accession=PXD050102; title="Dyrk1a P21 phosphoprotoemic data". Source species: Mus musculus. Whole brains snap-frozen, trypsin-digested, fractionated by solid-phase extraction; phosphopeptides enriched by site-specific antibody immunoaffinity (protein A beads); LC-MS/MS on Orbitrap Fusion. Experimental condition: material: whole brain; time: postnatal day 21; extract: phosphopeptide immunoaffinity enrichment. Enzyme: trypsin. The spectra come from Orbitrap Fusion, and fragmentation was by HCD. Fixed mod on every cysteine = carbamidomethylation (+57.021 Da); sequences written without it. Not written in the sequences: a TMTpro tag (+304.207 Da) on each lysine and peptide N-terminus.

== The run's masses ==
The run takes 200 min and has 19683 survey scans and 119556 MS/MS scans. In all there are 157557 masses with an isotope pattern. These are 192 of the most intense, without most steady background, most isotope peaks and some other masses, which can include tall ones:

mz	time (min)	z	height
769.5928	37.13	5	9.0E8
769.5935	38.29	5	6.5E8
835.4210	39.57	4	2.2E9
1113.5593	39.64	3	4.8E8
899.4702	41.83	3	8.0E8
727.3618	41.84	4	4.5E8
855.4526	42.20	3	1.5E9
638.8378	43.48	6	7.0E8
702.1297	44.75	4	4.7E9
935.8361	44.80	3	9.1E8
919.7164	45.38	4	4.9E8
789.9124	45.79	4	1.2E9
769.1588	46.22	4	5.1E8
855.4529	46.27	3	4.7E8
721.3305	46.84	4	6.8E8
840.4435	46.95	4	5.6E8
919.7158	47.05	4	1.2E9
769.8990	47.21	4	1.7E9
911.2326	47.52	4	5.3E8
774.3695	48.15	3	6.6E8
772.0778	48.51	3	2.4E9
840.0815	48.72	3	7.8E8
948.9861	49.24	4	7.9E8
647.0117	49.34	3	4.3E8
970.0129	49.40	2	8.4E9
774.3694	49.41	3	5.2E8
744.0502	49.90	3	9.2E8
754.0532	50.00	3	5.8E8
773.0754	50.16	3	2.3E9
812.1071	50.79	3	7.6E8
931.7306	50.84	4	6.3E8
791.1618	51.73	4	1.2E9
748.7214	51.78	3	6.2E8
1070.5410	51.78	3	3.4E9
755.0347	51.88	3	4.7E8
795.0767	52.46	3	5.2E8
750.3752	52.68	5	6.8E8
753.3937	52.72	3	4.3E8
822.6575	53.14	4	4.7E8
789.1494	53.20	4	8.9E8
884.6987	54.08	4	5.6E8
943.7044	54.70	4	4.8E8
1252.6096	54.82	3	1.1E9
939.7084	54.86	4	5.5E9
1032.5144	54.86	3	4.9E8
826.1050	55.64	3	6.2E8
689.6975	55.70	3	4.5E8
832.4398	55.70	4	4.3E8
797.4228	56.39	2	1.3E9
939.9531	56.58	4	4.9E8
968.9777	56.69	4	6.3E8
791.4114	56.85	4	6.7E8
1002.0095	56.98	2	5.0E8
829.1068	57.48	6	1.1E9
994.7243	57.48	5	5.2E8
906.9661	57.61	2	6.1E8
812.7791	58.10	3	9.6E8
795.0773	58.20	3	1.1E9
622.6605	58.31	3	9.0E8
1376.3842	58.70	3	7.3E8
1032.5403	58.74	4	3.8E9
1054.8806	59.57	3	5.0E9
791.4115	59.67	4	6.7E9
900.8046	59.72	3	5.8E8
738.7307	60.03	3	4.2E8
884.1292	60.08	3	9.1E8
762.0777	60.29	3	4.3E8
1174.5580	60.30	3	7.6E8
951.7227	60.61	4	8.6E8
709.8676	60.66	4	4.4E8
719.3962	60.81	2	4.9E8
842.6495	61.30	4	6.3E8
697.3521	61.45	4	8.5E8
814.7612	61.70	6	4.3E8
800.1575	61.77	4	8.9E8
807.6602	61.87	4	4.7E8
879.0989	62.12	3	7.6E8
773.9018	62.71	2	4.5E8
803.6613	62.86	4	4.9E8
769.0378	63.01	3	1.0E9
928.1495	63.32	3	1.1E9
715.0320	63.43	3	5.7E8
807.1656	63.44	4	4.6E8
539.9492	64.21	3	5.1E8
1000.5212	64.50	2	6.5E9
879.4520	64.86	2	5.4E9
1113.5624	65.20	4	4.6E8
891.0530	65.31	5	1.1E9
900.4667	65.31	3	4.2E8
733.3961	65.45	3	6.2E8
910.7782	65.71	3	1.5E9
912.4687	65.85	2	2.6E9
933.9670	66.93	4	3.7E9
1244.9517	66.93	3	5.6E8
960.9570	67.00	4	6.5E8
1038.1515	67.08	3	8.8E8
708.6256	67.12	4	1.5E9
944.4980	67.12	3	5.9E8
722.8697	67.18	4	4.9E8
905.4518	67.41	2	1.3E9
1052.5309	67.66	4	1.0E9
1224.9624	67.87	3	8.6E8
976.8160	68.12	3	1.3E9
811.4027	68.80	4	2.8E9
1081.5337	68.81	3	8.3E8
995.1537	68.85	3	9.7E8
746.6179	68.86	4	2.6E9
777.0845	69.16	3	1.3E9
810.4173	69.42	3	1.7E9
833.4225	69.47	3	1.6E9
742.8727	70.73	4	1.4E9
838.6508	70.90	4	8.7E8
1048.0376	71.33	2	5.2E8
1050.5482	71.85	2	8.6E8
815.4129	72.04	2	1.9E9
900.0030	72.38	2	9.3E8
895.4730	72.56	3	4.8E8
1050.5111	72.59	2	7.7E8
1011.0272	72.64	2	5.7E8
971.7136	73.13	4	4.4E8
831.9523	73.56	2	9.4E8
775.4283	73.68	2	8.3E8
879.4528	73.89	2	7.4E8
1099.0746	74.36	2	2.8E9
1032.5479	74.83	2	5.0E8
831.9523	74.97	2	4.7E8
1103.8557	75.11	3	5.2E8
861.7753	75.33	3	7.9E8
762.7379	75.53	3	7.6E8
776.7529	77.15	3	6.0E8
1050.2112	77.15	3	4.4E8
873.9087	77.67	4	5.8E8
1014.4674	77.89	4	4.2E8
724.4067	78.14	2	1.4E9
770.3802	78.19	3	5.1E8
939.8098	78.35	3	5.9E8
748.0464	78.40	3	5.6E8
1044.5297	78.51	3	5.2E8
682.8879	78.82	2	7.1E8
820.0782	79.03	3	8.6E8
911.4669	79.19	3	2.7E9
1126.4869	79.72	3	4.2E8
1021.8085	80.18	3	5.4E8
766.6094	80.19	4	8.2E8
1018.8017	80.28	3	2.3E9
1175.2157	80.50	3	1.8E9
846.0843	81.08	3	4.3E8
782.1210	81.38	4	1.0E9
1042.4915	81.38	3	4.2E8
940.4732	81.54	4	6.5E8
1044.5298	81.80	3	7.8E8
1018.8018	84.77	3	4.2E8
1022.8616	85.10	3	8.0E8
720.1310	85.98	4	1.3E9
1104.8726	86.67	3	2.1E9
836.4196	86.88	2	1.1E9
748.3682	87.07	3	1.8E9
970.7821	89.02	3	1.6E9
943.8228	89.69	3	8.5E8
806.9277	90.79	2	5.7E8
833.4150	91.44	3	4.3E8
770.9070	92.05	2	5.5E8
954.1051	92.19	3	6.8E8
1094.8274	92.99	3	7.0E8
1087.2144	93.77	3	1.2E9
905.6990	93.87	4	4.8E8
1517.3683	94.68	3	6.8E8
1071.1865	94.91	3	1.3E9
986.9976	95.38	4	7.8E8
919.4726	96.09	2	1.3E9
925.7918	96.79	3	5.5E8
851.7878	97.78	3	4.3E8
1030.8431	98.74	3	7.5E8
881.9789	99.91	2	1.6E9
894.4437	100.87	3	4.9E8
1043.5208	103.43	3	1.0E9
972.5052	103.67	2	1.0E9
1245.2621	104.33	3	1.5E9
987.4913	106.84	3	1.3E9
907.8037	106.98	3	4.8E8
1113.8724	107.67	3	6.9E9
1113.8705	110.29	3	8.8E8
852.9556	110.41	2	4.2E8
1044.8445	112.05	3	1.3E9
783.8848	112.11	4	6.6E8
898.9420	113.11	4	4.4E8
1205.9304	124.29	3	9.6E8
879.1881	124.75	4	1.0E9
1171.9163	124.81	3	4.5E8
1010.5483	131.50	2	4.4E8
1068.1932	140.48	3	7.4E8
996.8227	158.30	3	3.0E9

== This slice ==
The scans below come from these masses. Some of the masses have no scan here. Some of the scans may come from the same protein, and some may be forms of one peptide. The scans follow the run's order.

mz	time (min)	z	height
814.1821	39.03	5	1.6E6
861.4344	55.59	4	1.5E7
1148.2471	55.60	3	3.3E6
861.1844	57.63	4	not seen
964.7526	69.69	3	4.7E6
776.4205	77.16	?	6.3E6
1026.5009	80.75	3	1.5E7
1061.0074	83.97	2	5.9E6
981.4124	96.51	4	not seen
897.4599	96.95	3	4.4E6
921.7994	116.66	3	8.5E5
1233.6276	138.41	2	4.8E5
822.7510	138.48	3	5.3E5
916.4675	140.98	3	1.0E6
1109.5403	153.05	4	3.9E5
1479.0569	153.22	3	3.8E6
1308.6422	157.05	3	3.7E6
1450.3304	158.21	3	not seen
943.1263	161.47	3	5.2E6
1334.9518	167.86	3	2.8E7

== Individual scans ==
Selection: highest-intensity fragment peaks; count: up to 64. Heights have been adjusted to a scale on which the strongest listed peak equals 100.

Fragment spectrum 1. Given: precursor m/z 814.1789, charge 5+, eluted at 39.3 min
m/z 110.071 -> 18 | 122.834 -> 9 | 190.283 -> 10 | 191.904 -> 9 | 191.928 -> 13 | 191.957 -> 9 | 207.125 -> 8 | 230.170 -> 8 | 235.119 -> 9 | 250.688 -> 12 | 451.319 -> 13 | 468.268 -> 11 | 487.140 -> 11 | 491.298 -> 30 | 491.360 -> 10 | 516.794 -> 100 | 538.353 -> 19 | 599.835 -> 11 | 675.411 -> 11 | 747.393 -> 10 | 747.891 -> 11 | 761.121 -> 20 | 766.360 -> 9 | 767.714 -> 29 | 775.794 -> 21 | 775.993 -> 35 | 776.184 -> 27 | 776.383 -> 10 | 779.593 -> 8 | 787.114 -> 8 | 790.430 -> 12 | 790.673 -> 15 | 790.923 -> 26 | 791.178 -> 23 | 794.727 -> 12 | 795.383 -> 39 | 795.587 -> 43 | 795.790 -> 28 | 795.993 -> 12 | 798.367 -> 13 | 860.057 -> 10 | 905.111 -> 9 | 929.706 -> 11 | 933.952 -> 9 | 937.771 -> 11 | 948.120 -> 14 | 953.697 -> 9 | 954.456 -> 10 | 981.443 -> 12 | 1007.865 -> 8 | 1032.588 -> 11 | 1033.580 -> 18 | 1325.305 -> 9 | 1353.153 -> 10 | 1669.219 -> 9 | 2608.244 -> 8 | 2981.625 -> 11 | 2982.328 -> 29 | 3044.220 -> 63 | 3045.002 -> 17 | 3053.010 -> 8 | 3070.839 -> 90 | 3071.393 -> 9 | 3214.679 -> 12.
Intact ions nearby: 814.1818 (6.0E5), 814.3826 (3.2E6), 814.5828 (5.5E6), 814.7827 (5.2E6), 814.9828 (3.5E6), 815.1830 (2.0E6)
Peaks accounted for: no assignments
Candidate: unidentified

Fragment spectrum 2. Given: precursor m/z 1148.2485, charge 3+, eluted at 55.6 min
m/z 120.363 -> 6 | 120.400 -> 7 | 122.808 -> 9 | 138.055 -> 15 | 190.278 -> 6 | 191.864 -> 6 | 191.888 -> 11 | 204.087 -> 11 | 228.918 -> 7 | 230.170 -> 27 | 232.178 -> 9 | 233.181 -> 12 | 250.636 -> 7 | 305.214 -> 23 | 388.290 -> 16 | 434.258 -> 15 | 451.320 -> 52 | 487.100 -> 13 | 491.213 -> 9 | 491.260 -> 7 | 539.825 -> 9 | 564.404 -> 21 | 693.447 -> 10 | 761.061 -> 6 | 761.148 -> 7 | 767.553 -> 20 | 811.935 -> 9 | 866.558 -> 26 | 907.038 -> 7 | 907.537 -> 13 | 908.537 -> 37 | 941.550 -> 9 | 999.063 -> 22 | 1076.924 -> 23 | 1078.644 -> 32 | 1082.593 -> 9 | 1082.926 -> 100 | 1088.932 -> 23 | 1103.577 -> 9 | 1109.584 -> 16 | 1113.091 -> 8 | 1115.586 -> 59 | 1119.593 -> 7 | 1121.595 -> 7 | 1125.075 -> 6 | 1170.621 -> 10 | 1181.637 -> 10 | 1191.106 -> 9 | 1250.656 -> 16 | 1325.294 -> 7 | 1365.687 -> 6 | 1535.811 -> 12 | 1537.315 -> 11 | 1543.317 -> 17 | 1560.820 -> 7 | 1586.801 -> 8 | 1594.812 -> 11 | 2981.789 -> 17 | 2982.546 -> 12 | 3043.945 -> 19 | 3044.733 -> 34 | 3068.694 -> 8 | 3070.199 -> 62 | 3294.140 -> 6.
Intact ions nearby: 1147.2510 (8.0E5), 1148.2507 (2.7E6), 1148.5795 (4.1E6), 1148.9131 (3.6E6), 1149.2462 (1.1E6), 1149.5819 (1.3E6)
Peaks accounted for: 451.320: y1 | 564.404: y2 | 693.447: y3 | 908.537: y5 | 1181.637: y8 | 434.258: b1 | 866.558: b2 | 1078.644: b4 | 539.825: b4 2+ | 1250.656: y9-H3PO4 | 1365.687: y10-H3PO4 | 941.550: b10-H3PO4 2+ | 999.063: b11-H3PO4 2+ | 1115.586: precursor-H3PO4 3+ | 305.214: whole tag
Candidate: EKPN(deam)S(ph)GGTKSDS(ph)ASDSQEIK [90%]

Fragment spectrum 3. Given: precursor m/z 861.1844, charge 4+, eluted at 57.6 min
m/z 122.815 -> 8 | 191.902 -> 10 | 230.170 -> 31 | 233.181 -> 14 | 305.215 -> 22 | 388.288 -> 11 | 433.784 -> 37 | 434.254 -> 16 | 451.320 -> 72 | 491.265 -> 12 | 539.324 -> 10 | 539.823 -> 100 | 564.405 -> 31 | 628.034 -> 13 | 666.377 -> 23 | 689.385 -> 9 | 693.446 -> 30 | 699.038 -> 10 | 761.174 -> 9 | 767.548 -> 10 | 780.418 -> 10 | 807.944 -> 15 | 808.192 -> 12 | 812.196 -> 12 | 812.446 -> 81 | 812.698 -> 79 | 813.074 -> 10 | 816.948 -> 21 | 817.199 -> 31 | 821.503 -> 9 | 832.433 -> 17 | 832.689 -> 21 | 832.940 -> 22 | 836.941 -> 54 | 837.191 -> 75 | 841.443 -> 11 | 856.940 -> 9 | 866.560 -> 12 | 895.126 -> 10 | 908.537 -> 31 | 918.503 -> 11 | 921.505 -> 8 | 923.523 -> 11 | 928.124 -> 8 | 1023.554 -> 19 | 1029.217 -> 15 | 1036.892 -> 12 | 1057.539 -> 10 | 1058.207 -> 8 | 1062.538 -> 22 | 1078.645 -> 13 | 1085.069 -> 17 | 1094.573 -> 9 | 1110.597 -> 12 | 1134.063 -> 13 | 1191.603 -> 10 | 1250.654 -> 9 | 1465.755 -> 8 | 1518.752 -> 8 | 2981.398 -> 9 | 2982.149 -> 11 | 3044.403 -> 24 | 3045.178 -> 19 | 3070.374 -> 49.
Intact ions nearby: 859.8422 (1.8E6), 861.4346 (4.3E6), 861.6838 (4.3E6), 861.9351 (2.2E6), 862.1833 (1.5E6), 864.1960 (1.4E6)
Peaks accounted for: 451.320: y1 | 564.405: y2 | 693.446: y3 | 821.503: y4 | 908.537: y5 | 1110.597: y7 | 434.254: b1 | 866.560: b2 | 433.784: b2 2+ | 1250.654: y9-H3PO4 | 1134.063: y16-H3PO4 2+ | 305.215: whole tag
Candidate: EKPNSGGTKS(ph)DS(ph)ASDSQEIK [35%]; EKPNS(ph)GGTKSDS(ph)ASDSQEIK [30%]; EKPNSGGT(ph)KSDS(ph)ASDSQEIK [15%]; EKPNS(ph)GGTKS(ph)DSASDSQEIK [5%]
The site of the modification is ambiguous.

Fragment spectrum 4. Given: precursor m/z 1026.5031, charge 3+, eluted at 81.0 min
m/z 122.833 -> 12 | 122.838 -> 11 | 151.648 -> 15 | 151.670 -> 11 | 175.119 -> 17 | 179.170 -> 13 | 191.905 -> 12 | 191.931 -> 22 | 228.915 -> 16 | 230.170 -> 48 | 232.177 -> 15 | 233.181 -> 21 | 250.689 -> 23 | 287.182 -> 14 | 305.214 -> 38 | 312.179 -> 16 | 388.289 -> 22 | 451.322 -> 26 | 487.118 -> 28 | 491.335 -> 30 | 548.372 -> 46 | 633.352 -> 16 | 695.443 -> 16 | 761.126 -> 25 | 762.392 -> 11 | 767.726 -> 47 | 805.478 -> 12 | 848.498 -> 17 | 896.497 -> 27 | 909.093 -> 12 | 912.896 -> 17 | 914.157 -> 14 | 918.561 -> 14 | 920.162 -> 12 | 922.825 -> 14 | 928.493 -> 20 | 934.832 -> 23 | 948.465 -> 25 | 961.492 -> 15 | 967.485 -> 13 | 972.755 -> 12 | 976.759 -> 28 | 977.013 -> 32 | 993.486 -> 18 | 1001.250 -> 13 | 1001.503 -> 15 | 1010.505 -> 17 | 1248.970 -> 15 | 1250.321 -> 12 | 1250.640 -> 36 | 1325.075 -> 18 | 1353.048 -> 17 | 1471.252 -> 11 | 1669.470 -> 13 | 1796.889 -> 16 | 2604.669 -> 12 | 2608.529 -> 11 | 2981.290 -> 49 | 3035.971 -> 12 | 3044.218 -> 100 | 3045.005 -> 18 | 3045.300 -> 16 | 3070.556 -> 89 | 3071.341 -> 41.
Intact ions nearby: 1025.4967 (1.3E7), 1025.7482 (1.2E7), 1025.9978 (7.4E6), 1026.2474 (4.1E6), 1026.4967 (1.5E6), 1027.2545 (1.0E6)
Peaks accounted for: no assignments
Candidate: none found

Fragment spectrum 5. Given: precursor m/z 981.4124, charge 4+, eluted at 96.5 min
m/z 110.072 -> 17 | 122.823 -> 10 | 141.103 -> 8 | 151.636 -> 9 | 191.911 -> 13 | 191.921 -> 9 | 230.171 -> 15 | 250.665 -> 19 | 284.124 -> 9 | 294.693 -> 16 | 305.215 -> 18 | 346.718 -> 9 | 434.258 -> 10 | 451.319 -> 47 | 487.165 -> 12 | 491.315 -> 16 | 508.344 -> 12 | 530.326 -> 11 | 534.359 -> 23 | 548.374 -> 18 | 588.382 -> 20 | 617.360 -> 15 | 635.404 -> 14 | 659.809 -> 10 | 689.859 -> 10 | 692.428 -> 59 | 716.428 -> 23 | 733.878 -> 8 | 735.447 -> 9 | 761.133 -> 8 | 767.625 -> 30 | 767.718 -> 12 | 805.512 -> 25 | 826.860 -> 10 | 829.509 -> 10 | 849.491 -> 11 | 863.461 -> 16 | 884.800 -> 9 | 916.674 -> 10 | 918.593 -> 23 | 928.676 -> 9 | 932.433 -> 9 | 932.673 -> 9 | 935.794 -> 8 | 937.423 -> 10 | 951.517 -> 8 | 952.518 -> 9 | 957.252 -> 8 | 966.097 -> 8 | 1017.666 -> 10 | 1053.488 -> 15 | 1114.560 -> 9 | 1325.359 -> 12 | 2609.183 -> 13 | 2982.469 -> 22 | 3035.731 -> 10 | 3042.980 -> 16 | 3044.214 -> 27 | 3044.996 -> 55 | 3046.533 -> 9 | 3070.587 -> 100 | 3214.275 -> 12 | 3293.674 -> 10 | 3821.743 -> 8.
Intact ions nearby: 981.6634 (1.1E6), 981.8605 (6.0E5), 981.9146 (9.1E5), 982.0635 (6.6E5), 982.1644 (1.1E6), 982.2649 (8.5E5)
Peaks accounted for: 451.319: y1 | 588.382: y2 | 294.693: y2 2+ | 735.447: y3 | 849.491: y4 | 689.859: y9 2+ | 434.258: b1 | 1053.488: b7 | 659.809: b9 2+ | 110.072: immonium H | 305.215: whole tag
Candidate: ELSGSCDHQEGM(ox)S(ph)SDDELS(ph)PAEMTNFHK [35%]; ELSGSCDHQEGM(ox)SS(ph)DDELS(ph)PAEMTNFHK [35%]; ELSGSCDHQEGM(ox)S(ph)S(ph)DDELSPAEMTNFHK [15%]
The site of the modification is ambiguous.

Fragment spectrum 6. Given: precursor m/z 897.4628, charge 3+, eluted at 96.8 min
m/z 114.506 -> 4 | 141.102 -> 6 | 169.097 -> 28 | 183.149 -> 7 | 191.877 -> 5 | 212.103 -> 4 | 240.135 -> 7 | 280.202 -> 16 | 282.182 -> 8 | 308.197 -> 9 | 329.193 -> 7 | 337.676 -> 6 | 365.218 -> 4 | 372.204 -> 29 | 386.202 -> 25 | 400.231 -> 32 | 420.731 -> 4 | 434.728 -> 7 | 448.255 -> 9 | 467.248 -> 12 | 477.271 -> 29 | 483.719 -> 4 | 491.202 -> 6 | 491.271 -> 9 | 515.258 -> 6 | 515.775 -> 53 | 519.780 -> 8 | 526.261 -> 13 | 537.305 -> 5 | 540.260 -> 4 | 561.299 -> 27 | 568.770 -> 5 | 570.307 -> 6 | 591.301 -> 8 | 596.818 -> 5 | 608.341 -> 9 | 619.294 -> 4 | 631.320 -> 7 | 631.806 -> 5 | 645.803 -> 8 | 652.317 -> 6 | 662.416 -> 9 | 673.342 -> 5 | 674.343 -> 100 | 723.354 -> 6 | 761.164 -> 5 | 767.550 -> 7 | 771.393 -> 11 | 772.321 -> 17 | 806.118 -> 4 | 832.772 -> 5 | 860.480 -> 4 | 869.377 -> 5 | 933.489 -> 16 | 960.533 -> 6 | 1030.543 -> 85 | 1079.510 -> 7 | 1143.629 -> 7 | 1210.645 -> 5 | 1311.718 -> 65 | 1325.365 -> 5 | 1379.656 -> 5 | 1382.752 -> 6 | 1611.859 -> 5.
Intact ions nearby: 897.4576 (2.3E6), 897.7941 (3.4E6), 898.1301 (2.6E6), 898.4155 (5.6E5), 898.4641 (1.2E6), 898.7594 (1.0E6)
Peaks accounted for: 329.193: y3 | 400.231: y4 | 515.258: y5 | 652.317: y6 | 723.354: y7 | 933.489: y9 | 467.248: y9 2+ | 1030.543: y10 | 515.775: y10 2+ | 1143.629: y11 | 1311.718: y13 | 1382.752: y14 | 1611.859: y17 | 591.301: b4 | 772.321: b5 | 869.377: b6 | 1079.510: b8 | 1379.656: b12 | 674.343: b5-H3PO4 | 771.393: b6-H3PO4 | 1210.645: b11-H3PO4 | 141.102: internal AP-CO | 169.097: internal AP | 240.135: internal AAP | 282.182: internal PAL | 308.197: internal PPI | 365.218: internal PPIG | 537.305: internal PPIGTA | 631.320: internal PPLAHD
Candidate: GDGGT(ph)PPIGTAAPALPPLAHDAPGR [99%]

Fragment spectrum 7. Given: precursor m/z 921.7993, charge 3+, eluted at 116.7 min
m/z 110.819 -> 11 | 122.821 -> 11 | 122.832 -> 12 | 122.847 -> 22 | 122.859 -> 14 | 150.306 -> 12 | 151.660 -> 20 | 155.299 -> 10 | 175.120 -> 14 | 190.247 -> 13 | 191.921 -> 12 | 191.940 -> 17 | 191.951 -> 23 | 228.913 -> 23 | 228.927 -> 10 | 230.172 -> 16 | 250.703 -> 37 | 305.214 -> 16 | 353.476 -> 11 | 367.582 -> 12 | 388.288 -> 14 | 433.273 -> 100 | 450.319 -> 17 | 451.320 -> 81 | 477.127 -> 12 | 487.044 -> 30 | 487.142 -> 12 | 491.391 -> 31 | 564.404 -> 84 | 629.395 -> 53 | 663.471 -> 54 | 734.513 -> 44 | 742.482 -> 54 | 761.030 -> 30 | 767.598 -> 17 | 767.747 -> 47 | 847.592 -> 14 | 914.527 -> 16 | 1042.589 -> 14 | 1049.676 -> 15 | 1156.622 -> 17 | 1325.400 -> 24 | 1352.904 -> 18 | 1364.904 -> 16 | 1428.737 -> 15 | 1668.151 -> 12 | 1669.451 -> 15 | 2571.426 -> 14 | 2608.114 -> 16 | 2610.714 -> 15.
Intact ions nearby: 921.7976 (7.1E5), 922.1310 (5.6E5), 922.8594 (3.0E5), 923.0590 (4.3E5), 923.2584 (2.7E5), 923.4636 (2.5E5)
Peaks accounted for: 451.320: y1 | 564.404: y2 | 663.471: y3 | 734.513: y4 | 847.592: y5 | 433.273: b1 | 629.395: b3 | 742.482: b4 | 914.527: b6 | 1042.589: b7 | 1156.622: b8 | 305.214: whole tag
Candidate: QPVIGDQNSDS(ph)DEM(ox)LAVLK [60%]; QPVIGDQNS(ph)DSDEM(ox)LAVLK [40%]
The site of the modification is ambiguous.

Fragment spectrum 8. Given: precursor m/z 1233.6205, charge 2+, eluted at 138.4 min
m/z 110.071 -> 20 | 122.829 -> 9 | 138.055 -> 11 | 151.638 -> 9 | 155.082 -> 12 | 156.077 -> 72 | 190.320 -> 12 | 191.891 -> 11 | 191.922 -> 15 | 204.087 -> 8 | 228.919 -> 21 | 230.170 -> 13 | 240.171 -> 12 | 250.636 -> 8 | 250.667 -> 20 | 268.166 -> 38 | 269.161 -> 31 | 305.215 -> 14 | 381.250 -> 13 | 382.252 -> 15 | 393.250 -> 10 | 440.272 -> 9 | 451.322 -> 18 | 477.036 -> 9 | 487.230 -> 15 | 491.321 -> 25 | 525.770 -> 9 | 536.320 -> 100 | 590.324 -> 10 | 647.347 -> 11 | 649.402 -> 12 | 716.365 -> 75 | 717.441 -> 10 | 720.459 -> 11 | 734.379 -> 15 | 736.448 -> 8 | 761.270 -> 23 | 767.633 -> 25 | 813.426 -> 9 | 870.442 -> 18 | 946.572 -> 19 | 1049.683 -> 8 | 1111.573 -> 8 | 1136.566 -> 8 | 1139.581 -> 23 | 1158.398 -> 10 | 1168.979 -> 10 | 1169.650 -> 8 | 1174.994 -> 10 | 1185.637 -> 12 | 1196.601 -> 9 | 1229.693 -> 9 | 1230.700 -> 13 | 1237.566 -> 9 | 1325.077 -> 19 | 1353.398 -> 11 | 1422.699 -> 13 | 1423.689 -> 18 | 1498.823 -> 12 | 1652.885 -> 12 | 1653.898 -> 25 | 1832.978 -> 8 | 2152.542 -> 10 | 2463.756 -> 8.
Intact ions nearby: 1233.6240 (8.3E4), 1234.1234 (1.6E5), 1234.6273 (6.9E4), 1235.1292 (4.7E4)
Peaks accounted for: 156.077: y1 | 269.161: y2 | 382.252: y3 | 536.320: y5 | 649.402: y6 | 736.448: y7 | 946.572: y9 | 1229.693: y12 | 1498.823: y15 | 1652.885: y17 | 590.324: b5 | 647.347: b6 | 1237.566: b12 | 716.365: b7-H3PO4 | 813.426: b8-H3PO4 | 870.442: b9-H3PO4 | 1139.581: b12-H3PO4 | 1196.601: b13-H3PO4 | 1422.699: b15-H3PO4 | 1832.978: b19-H3PO4 | 155.082: internal PG | 268.166: internal LPG | 381.250: internal LPGI | 110.071: immonium H | 305.215: whole tag | 1230.700: y12 isotope
Candidate: GGGGGGS(ph)PGPTAGPEPLSLPGILH [95%]

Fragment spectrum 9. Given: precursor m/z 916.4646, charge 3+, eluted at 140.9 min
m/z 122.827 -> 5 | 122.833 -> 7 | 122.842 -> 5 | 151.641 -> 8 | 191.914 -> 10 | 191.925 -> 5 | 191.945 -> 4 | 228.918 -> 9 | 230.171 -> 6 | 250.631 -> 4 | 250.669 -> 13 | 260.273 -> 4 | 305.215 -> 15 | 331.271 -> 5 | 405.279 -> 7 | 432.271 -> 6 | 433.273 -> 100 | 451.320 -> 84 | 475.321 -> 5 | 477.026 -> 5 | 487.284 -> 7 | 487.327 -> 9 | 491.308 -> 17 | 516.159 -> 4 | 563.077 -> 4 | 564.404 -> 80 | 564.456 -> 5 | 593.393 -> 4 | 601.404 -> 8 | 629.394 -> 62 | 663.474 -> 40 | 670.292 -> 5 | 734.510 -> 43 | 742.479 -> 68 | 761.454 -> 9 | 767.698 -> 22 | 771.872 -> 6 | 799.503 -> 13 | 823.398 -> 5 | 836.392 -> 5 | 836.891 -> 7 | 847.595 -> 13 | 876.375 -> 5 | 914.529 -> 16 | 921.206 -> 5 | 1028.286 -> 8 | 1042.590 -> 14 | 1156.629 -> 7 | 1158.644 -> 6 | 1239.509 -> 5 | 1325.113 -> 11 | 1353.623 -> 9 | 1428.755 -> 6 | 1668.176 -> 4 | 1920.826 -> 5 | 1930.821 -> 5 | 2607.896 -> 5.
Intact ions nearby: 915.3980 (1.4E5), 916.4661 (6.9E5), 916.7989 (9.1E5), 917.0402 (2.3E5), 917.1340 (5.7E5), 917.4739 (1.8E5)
Peaks accounted for: 451.320: y1 | 564.404: y2 | 663.474: y3 | 734.510: y4 | 847.595: y5 | 433.273: b1 | 629.394: b3 | 742.479: b4 | 799.503: b5 | 914.529: b6 | 1042.590: b7 | 1156.629: b8 | 405.279: a1 | 601.404: a3 | 305.215: whole tag
Candidate: QPVIGDQNSDS(ph)DEMLAVLK [55%]; QPVIGDQNS(ph)DSDEMLAVLK [40%]
The site of the modification is ambiguous.

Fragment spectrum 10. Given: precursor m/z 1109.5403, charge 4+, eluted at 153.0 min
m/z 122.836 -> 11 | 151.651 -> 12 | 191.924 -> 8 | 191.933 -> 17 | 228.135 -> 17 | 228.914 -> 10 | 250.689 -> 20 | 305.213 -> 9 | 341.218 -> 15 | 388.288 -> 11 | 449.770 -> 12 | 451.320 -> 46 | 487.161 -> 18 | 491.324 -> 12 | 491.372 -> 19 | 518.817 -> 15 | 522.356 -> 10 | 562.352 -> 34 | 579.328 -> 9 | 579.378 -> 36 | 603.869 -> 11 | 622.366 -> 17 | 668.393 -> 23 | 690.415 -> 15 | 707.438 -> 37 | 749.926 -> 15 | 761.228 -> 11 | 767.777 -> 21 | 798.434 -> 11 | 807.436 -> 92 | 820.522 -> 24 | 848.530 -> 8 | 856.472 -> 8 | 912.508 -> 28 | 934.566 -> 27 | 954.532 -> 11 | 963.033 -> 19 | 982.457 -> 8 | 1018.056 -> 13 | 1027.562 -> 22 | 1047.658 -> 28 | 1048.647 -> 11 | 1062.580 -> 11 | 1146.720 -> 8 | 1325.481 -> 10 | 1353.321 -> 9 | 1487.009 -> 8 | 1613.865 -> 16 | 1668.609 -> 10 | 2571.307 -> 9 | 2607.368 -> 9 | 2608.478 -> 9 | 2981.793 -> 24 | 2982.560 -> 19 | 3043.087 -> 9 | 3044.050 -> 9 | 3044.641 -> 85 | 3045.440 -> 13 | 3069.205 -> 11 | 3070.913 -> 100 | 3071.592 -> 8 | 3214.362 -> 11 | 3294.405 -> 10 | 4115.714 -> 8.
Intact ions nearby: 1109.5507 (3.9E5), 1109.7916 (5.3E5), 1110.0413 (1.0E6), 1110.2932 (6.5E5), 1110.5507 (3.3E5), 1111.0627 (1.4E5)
Peaks accounted for: 451.320: y1 | 579.378: y2 | 707.438: y3 | 820.522: y4 | 934.566: y5 | 1047.658: y6 | 1146.720: y7 | 518.817: b4 2+ | 603.869: b6 2+ | 668.393: b7 2+ | 749.926: b8 2+ | 1613.865: b9 | 807.436: b9 2+ | 912.508: b11 2+ | 963.033: b12 2+ | 1062.580: b14 2+ | 562.352: y2-NH3 | 690.415: y3-NH3 | 798.434: b9-H2O 2+ | 1018.056: b13-H2O 2+ | 228.135: internal LN | 341.218: internal LNL | 305.213: whole tag
Candidate: KSPDLGEYDPLTQADS(ph)DES(ph)EDDLVLNLQQK [95%]

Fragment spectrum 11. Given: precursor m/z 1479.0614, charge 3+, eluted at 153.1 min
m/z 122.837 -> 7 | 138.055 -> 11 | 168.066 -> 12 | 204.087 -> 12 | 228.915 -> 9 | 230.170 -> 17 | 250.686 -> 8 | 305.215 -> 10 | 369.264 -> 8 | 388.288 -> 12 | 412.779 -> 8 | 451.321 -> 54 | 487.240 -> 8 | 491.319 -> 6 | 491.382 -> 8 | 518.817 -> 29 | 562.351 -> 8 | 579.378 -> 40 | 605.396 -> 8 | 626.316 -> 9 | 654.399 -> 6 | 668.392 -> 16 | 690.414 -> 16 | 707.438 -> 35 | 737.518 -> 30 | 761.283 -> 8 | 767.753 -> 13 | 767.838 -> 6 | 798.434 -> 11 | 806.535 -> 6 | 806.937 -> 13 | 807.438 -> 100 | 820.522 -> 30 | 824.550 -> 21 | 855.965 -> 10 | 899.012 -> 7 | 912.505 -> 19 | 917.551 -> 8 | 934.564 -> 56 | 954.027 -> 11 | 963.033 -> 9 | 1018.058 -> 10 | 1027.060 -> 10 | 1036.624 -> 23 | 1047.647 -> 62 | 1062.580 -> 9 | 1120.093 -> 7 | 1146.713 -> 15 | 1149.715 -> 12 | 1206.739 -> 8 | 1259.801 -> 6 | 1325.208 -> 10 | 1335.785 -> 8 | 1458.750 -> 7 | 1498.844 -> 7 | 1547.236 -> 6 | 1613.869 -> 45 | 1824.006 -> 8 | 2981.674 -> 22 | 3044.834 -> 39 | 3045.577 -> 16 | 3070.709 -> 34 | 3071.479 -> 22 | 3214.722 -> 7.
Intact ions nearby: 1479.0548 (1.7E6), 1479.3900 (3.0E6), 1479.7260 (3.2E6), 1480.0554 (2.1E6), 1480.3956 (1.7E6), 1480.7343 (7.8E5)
The same neutral mass as scan 10, at another charge and at about the same time. Shared peaks include that scan's b14 2+, y1, y2, y3, y4, y5, y6 and y7.
Peaks accounted for: 451.321: y1 | 579.378: y2 | 707.438: y3 | 820.522: y4 | 934.564: y5 | 1047.647: y6 | 1146.713: y7 | 1259.801: y8 | 737.518: b1 | 369.264: b1 2+ | 824.550: b2 | 412.779: b2 2+ | 1036.624: b4 | 518.817: b4 2+ | 1149.715: b5 | 1206.739: b6 | 1335.785: b7 | 668.392: b7 2+ | 1498.844: b8 | 1613.869: b9 | 807.438: b9 2+ | 855.965: b10 2+ | 1824.006: b11 | 912.505: b11 2+ | 963.033: b12 2+ | 1027.060: b13 2+ | 1062.580: b14 2+ | 1120.093: b15 2+ | 562.351: y2-NH3 | 690.414: y3-NH3 | 806.535: b2-H2O | 798.434: b9-H2O 2+ | 954.027: b12-H2O 2+ | 1018.058: b13-H2O 2+ | 626.316: internal PLTQAD | 305.215: whole tag
Candidate: KSPDLGEYDPLTQADS(ph)DES(ph)EDDLVLNLQQK [98%]

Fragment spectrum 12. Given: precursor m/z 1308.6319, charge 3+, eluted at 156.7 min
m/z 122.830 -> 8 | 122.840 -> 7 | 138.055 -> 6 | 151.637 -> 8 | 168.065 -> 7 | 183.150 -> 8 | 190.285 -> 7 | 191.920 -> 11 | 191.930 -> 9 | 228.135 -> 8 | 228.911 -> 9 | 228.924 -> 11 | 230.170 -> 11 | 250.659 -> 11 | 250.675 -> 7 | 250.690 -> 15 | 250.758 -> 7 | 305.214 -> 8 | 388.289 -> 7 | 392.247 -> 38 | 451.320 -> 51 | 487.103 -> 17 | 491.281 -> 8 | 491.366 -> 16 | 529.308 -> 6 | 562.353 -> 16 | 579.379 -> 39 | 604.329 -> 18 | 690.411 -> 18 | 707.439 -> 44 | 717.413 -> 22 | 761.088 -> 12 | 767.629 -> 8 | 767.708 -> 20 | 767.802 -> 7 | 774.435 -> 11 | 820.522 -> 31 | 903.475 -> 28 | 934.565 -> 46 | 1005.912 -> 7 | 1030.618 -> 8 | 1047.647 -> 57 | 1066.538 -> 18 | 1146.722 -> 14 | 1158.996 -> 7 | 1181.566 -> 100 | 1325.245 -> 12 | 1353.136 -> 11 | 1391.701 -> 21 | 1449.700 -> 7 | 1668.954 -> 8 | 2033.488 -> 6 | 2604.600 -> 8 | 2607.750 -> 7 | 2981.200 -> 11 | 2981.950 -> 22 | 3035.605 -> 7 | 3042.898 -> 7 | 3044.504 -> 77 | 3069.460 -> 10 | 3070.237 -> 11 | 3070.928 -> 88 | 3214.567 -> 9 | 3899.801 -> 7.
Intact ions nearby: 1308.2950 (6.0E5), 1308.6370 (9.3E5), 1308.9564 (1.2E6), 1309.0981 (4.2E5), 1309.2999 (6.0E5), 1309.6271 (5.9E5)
Peaks accounted for: 451.320: y1 | 579.379: y2 | 707.439: y3 | 820.522: y4 | 934.565: y5 | 1047.647: y6 | 1146.722: y7 | 392.247: b1 | 604.329: b3 | 717.413: b4 | 774.435: b5 | 903.475: b6 | 1066.538: b7 | 1181.566: b8 | 1391.701: b10 | 562.353: y2-NH3 | 690.411: y3-NH3 | 1030.618: y6-NH3 | 228.135: internal LN | 305.214: whole tag
Candidate: SPDLGEYDPLTQADSDES(ph)EDDLVLNLQQK at M+1 [40%]; SPDLGEYDPLTQADS(ph)DESEDDLVLNLQQK at M+1 [40%]; SPDLGEYDPLT(ph)QADSDESEDDLVLNLQQK at M+1 [15%]
The site of the modification is ambiguous.

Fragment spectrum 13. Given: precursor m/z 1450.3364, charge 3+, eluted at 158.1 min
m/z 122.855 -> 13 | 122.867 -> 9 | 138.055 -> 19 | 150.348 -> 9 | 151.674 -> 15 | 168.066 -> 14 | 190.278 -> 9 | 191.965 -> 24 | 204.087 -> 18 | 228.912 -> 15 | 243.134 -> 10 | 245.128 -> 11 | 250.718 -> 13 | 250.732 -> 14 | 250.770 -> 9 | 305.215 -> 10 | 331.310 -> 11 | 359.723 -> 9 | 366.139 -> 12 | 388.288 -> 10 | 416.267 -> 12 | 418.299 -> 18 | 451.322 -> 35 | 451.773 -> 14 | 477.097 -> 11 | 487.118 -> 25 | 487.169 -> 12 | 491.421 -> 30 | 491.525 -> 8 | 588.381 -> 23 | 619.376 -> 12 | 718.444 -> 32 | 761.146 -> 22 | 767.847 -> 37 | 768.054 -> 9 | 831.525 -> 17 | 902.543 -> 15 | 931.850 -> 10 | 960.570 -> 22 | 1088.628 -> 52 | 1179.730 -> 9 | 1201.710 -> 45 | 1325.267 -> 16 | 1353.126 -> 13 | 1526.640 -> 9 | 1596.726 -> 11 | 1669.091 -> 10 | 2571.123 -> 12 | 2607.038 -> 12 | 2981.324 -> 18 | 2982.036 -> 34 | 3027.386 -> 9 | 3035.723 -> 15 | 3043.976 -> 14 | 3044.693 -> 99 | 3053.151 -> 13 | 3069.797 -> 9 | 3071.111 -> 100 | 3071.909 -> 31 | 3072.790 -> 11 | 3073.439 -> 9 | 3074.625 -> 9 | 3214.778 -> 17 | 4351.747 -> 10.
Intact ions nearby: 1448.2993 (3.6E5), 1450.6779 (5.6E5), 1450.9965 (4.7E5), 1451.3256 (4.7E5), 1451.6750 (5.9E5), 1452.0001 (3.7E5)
Peaks accounted for: 451.322: y1 | 588.381: y2 | 902.543: y5 | 451.773: y5 2+ | 418.299: b1 | 619.376: b4 | 718.444: b5 | 831.525: b6 | 960.570: b7 | 1088.628: b8 | 1201.710: b9 | 305.215: whole tag
Candidate: LGGSVLEQIPFLQNCEDEDS(ph)DEDDELDSVQHK [90%]

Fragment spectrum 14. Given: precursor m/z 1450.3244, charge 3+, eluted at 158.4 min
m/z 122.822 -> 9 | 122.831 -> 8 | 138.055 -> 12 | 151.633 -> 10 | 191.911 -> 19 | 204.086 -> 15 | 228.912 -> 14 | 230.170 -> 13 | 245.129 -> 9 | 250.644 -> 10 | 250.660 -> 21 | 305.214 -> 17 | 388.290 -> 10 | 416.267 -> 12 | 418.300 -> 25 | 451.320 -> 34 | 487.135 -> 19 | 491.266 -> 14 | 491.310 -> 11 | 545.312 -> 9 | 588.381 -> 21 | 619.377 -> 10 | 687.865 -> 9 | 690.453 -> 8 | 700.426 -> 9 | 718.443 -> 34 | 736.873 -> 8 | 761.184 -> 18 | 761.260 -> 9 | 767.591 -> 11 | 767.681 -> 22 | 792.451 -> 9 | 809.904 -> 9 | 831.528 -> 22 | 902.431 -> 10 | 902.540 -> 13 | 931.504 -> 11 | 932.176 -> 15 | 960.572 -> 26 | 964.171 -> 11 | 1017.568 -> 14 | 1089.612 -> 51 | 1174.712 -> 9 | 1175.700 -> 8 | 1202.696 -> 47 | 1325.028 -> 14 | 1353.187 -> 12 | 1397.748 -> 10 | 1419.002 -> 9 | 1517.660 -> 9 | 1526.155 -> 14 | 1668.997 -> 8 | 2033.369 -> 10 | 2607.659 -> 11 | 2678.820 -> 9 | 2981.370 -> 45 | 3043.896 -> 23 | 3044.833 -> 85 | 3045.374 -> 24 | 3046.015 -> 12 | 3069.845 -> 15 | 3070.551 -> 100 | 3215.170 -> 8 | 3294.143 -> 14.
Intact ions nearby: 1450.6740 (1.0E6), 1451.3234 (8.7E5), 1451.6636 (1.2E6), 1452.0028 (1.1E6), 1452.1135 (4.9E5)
The same precursor as scan 13 and at about the same time. Recurring here: that scan's b1, b4, b5, b6, b7, y1, y2 and y5.
Peaks accounted for: 451.320: y1 | 588.381: y2 | 902.540: y5 | 1017.568: y6 | 687.865: y9 2+ | 809.904: y11 2+ | 418.300: b1 | 619.377: b4 | 718.443: b5 | 831.528: b6 | 960.572: b7 | 690.453: a5 | 305.214: whole tag
Candidate: LGGSVLEQIPFLQNCEDEDS(ph)DEDDELDSVQHK [90%]

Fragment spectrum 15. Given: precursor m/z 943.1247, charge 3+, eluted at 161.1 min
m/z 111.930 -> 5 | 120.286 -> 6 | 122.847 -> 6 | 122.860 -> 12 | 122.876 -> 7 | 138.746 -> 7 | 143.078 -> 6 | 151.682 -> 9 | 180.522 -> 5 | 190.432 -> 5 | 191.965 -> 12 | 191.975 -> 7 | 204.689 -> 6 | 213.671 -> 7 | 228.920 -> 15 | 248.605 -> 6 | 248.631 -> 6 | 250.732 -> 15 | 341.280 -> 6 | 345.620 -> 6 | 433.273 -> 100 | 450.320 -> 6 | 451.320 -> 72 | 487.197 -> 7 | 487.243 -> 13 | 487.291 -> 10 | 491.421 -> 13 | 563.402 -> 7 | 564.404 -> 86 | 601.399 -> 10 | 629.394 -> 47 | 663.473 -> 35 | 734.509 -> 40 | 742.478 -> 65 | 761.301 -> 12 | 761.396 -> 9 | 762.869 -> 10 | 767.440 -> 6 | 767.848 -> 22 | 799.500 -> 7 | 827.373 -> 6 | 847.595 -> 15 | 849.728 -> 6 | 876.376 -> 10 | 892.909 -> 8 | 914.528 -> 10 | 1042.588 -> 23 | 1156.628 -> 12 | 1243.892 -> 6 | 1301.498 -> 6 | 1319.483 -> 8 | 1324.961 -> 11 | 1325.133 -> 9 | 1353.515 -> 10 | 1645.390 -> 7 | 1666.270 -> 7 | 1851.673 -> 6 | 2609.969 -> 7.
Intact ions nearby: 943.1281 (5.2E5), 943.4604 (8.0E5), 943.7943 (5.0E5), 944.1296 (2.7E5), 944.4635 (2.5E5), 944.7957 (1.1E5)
Peaks accounted for: 451.320: y1 | 564.404: y2 | 663.473: y3 | 734.509: y4 | 847.595: y5 | 433.273: b1 | 629.394: b3 | 742.478: b4 | 799.500: b5 | 914.528: b6 | 1042.588: b7 | 1156.628: b8 | 601.399: a3
Candidate: QPVIGDQNS(ph)DS(ph)DEMLAVLK [99%]

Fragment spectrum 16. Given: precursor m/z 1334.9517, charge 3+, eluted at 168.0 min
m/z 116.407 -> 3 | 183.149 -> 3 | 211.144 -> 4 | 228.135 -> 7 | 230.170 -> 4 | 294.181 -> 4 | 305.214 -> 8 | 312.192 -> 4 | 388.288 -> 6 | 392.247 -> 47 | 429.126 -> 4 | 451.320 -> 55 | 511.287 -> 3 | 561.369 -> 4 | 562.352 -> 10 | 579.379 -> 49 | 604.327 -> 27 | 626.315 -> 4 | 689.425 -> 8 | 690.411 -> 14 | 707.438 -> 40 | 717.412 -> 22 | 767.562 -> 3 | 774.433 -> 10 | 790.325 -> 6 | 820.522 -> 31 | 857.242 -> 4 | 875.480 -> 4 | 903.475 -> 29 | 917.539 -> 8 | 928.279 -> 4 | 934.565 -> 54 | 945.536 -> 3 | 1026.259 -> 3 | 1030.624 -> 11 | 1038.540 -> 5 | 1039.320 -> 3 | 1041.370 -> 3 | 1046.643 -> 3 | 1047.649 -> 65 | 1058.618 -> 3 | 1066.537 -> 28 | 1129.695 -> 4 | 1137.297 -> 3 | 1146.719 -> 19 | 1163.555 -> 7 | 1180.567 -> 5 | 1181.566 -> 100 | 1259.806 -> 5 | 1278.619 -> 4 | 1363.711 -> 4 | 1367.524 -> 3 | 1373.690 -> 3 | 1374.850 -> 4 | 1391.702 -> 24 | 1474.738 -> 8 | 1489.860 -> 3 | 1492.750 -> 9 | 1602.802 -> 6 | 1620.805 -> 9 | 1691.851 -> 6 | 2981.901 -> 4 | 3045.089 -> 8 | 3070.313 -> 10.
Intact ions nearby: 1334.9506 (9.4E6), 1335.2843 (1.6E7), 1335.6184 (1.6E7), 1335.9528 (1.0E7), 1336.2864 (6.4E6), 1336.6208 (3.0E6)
Relative to scan 10, the neutral mass is about 432.30 Da lighter. Shared peaks include scan 10's y1, y2, y3, y4, y5, y6 and y7. Moved by the same mass: that scan's b9 to 1181.566 (b8 here).
Peaks accounted for: 451.320: y1 | 579.379: y2 | 707.438: y3 | 820.522: y4 | 934.565: y5 | 1047.649: y6 | 1146.719: y7 | 1259.806: y8 | 1489.860: y10 | 392.247: b1 | 604.327: b3 | 717.412: b4 | 774.433: b5 | 903.475: b6 | 1066.537: b7 | 1181.566: b8 | 1278.619: b9 | 1391.702: b10 | 1492.750: b11 | 1620.805: b12 | 1691.851: b13 | 561.369: y2-H2O | 562.352: y2-NH3 | 689.425: y3-H2O | 690.411: y3-NH3 | 917.539: y5-NH3 | 1030.624: y6-NH3 | 1129.695: y7-NH3 | 1163.555: b8-H2O | 1373.690: b10-H2O | 1474.738: b11-H2O | 1602.802: b12-H2O | 875.480: a6 | 1038.540: a7 | 1363.711: a10 | 183.149: internal PL-CO | 211.144: internal PL | 228.135: internal LN | 294.181: internal PLT-H2O | 312.192: internal PLT | 511.287: internal PLTQA | 626.315: internal PLTQAD | 305.214: whole tag
Candidate: SPDLGEYDPLTQADS(ph)DES(ph)EDDLVLNLQQK [99%]

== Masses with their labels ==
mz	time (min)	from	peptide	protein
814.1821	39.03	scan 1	unknown	-
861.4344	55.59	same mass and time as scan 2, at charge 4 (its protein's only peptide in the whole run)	EKPN(deam)S(ph)GGTKSDS(ph)ASDSQEIK	Nmt2 (rests on one peptide)
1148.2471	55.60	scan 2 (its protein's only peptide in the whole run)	EKPN(deam)S(ph)GGTKSDS(ph)ASDSQEIK	Nmt2 (rests on one peptide)
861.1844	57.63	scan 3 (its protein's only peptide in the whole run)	EKPNSGGTKS(ph)DS(ph)ASDSQEIK (site uncertain)	Nmt2 (rests on one peptide)
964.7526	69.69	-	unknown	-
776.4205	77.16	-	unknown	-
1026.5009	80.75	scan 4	unknown	-
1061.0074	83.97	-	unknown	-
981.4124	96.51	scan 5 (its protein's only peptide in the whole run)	ELSGSCDHQEGM(ox)S(ph)SDDELS(ph)PAEMTNFHK (site uncertain)	Gcfc2 (rests on one peptide)
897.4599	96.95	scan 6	GDGGT(ph)PPIGTAAPALPPLAHDAPGR	Ehmt2
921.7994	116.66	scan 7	QPVIGDQNSDS(ph)DEM(ox)LAVLK (site uncertain)	Atrx
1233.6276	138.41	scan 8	GGGGGGS(ph)PGPTAGPEPLSLPGILH	Strn4
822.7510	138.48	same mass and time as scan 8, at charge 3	GGGGGGS(ph)PGPTAGPEPLSLPGILH	Strn4
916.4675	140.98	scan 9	QPVIGDQNSDS(ph)DEMLAVLK (site uncertain)	Atrx
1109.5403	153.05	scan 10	KSPDLGEYDPLTQADS(ph)DES(ph)EDDLVLNLQQK	Fam234b
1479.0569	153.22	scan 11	KSPDLGEYDPLTQADS(ph)DES(ph)EDDLVLNLQQK	Fam234b
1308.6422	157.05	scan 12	SPDLGEYDPLTQADSDES(ph)EDDLVLNLQQK at M+1 (site uncertain)	Fam234b
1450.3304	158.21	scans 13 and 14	LGGSVLEQIPFLQNCEDEDS(ph)DEDDELDSVQHK	Strn4
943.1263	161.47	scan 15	QPVIGDQNS(ph)DS(ph)DEMLAVLK	Atrx
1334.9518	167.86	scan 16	SPDLGEYDPLTQADS(ph)DES(ph)EDDLVLNLQQK	Fam234b

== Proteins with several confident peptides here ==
- Scans 8, 13 and 14: 2 peptides of Striatin-4 (Strn4, P58404). These scans cover residues 47-70 and 257-288 of its 760 residues.
- Scans 10, 11, 12 and 16: 2 peptides of Protein FAM234B (Fam234b, Q8BYI8). These scans cover residues 15-44 of its 624 residues.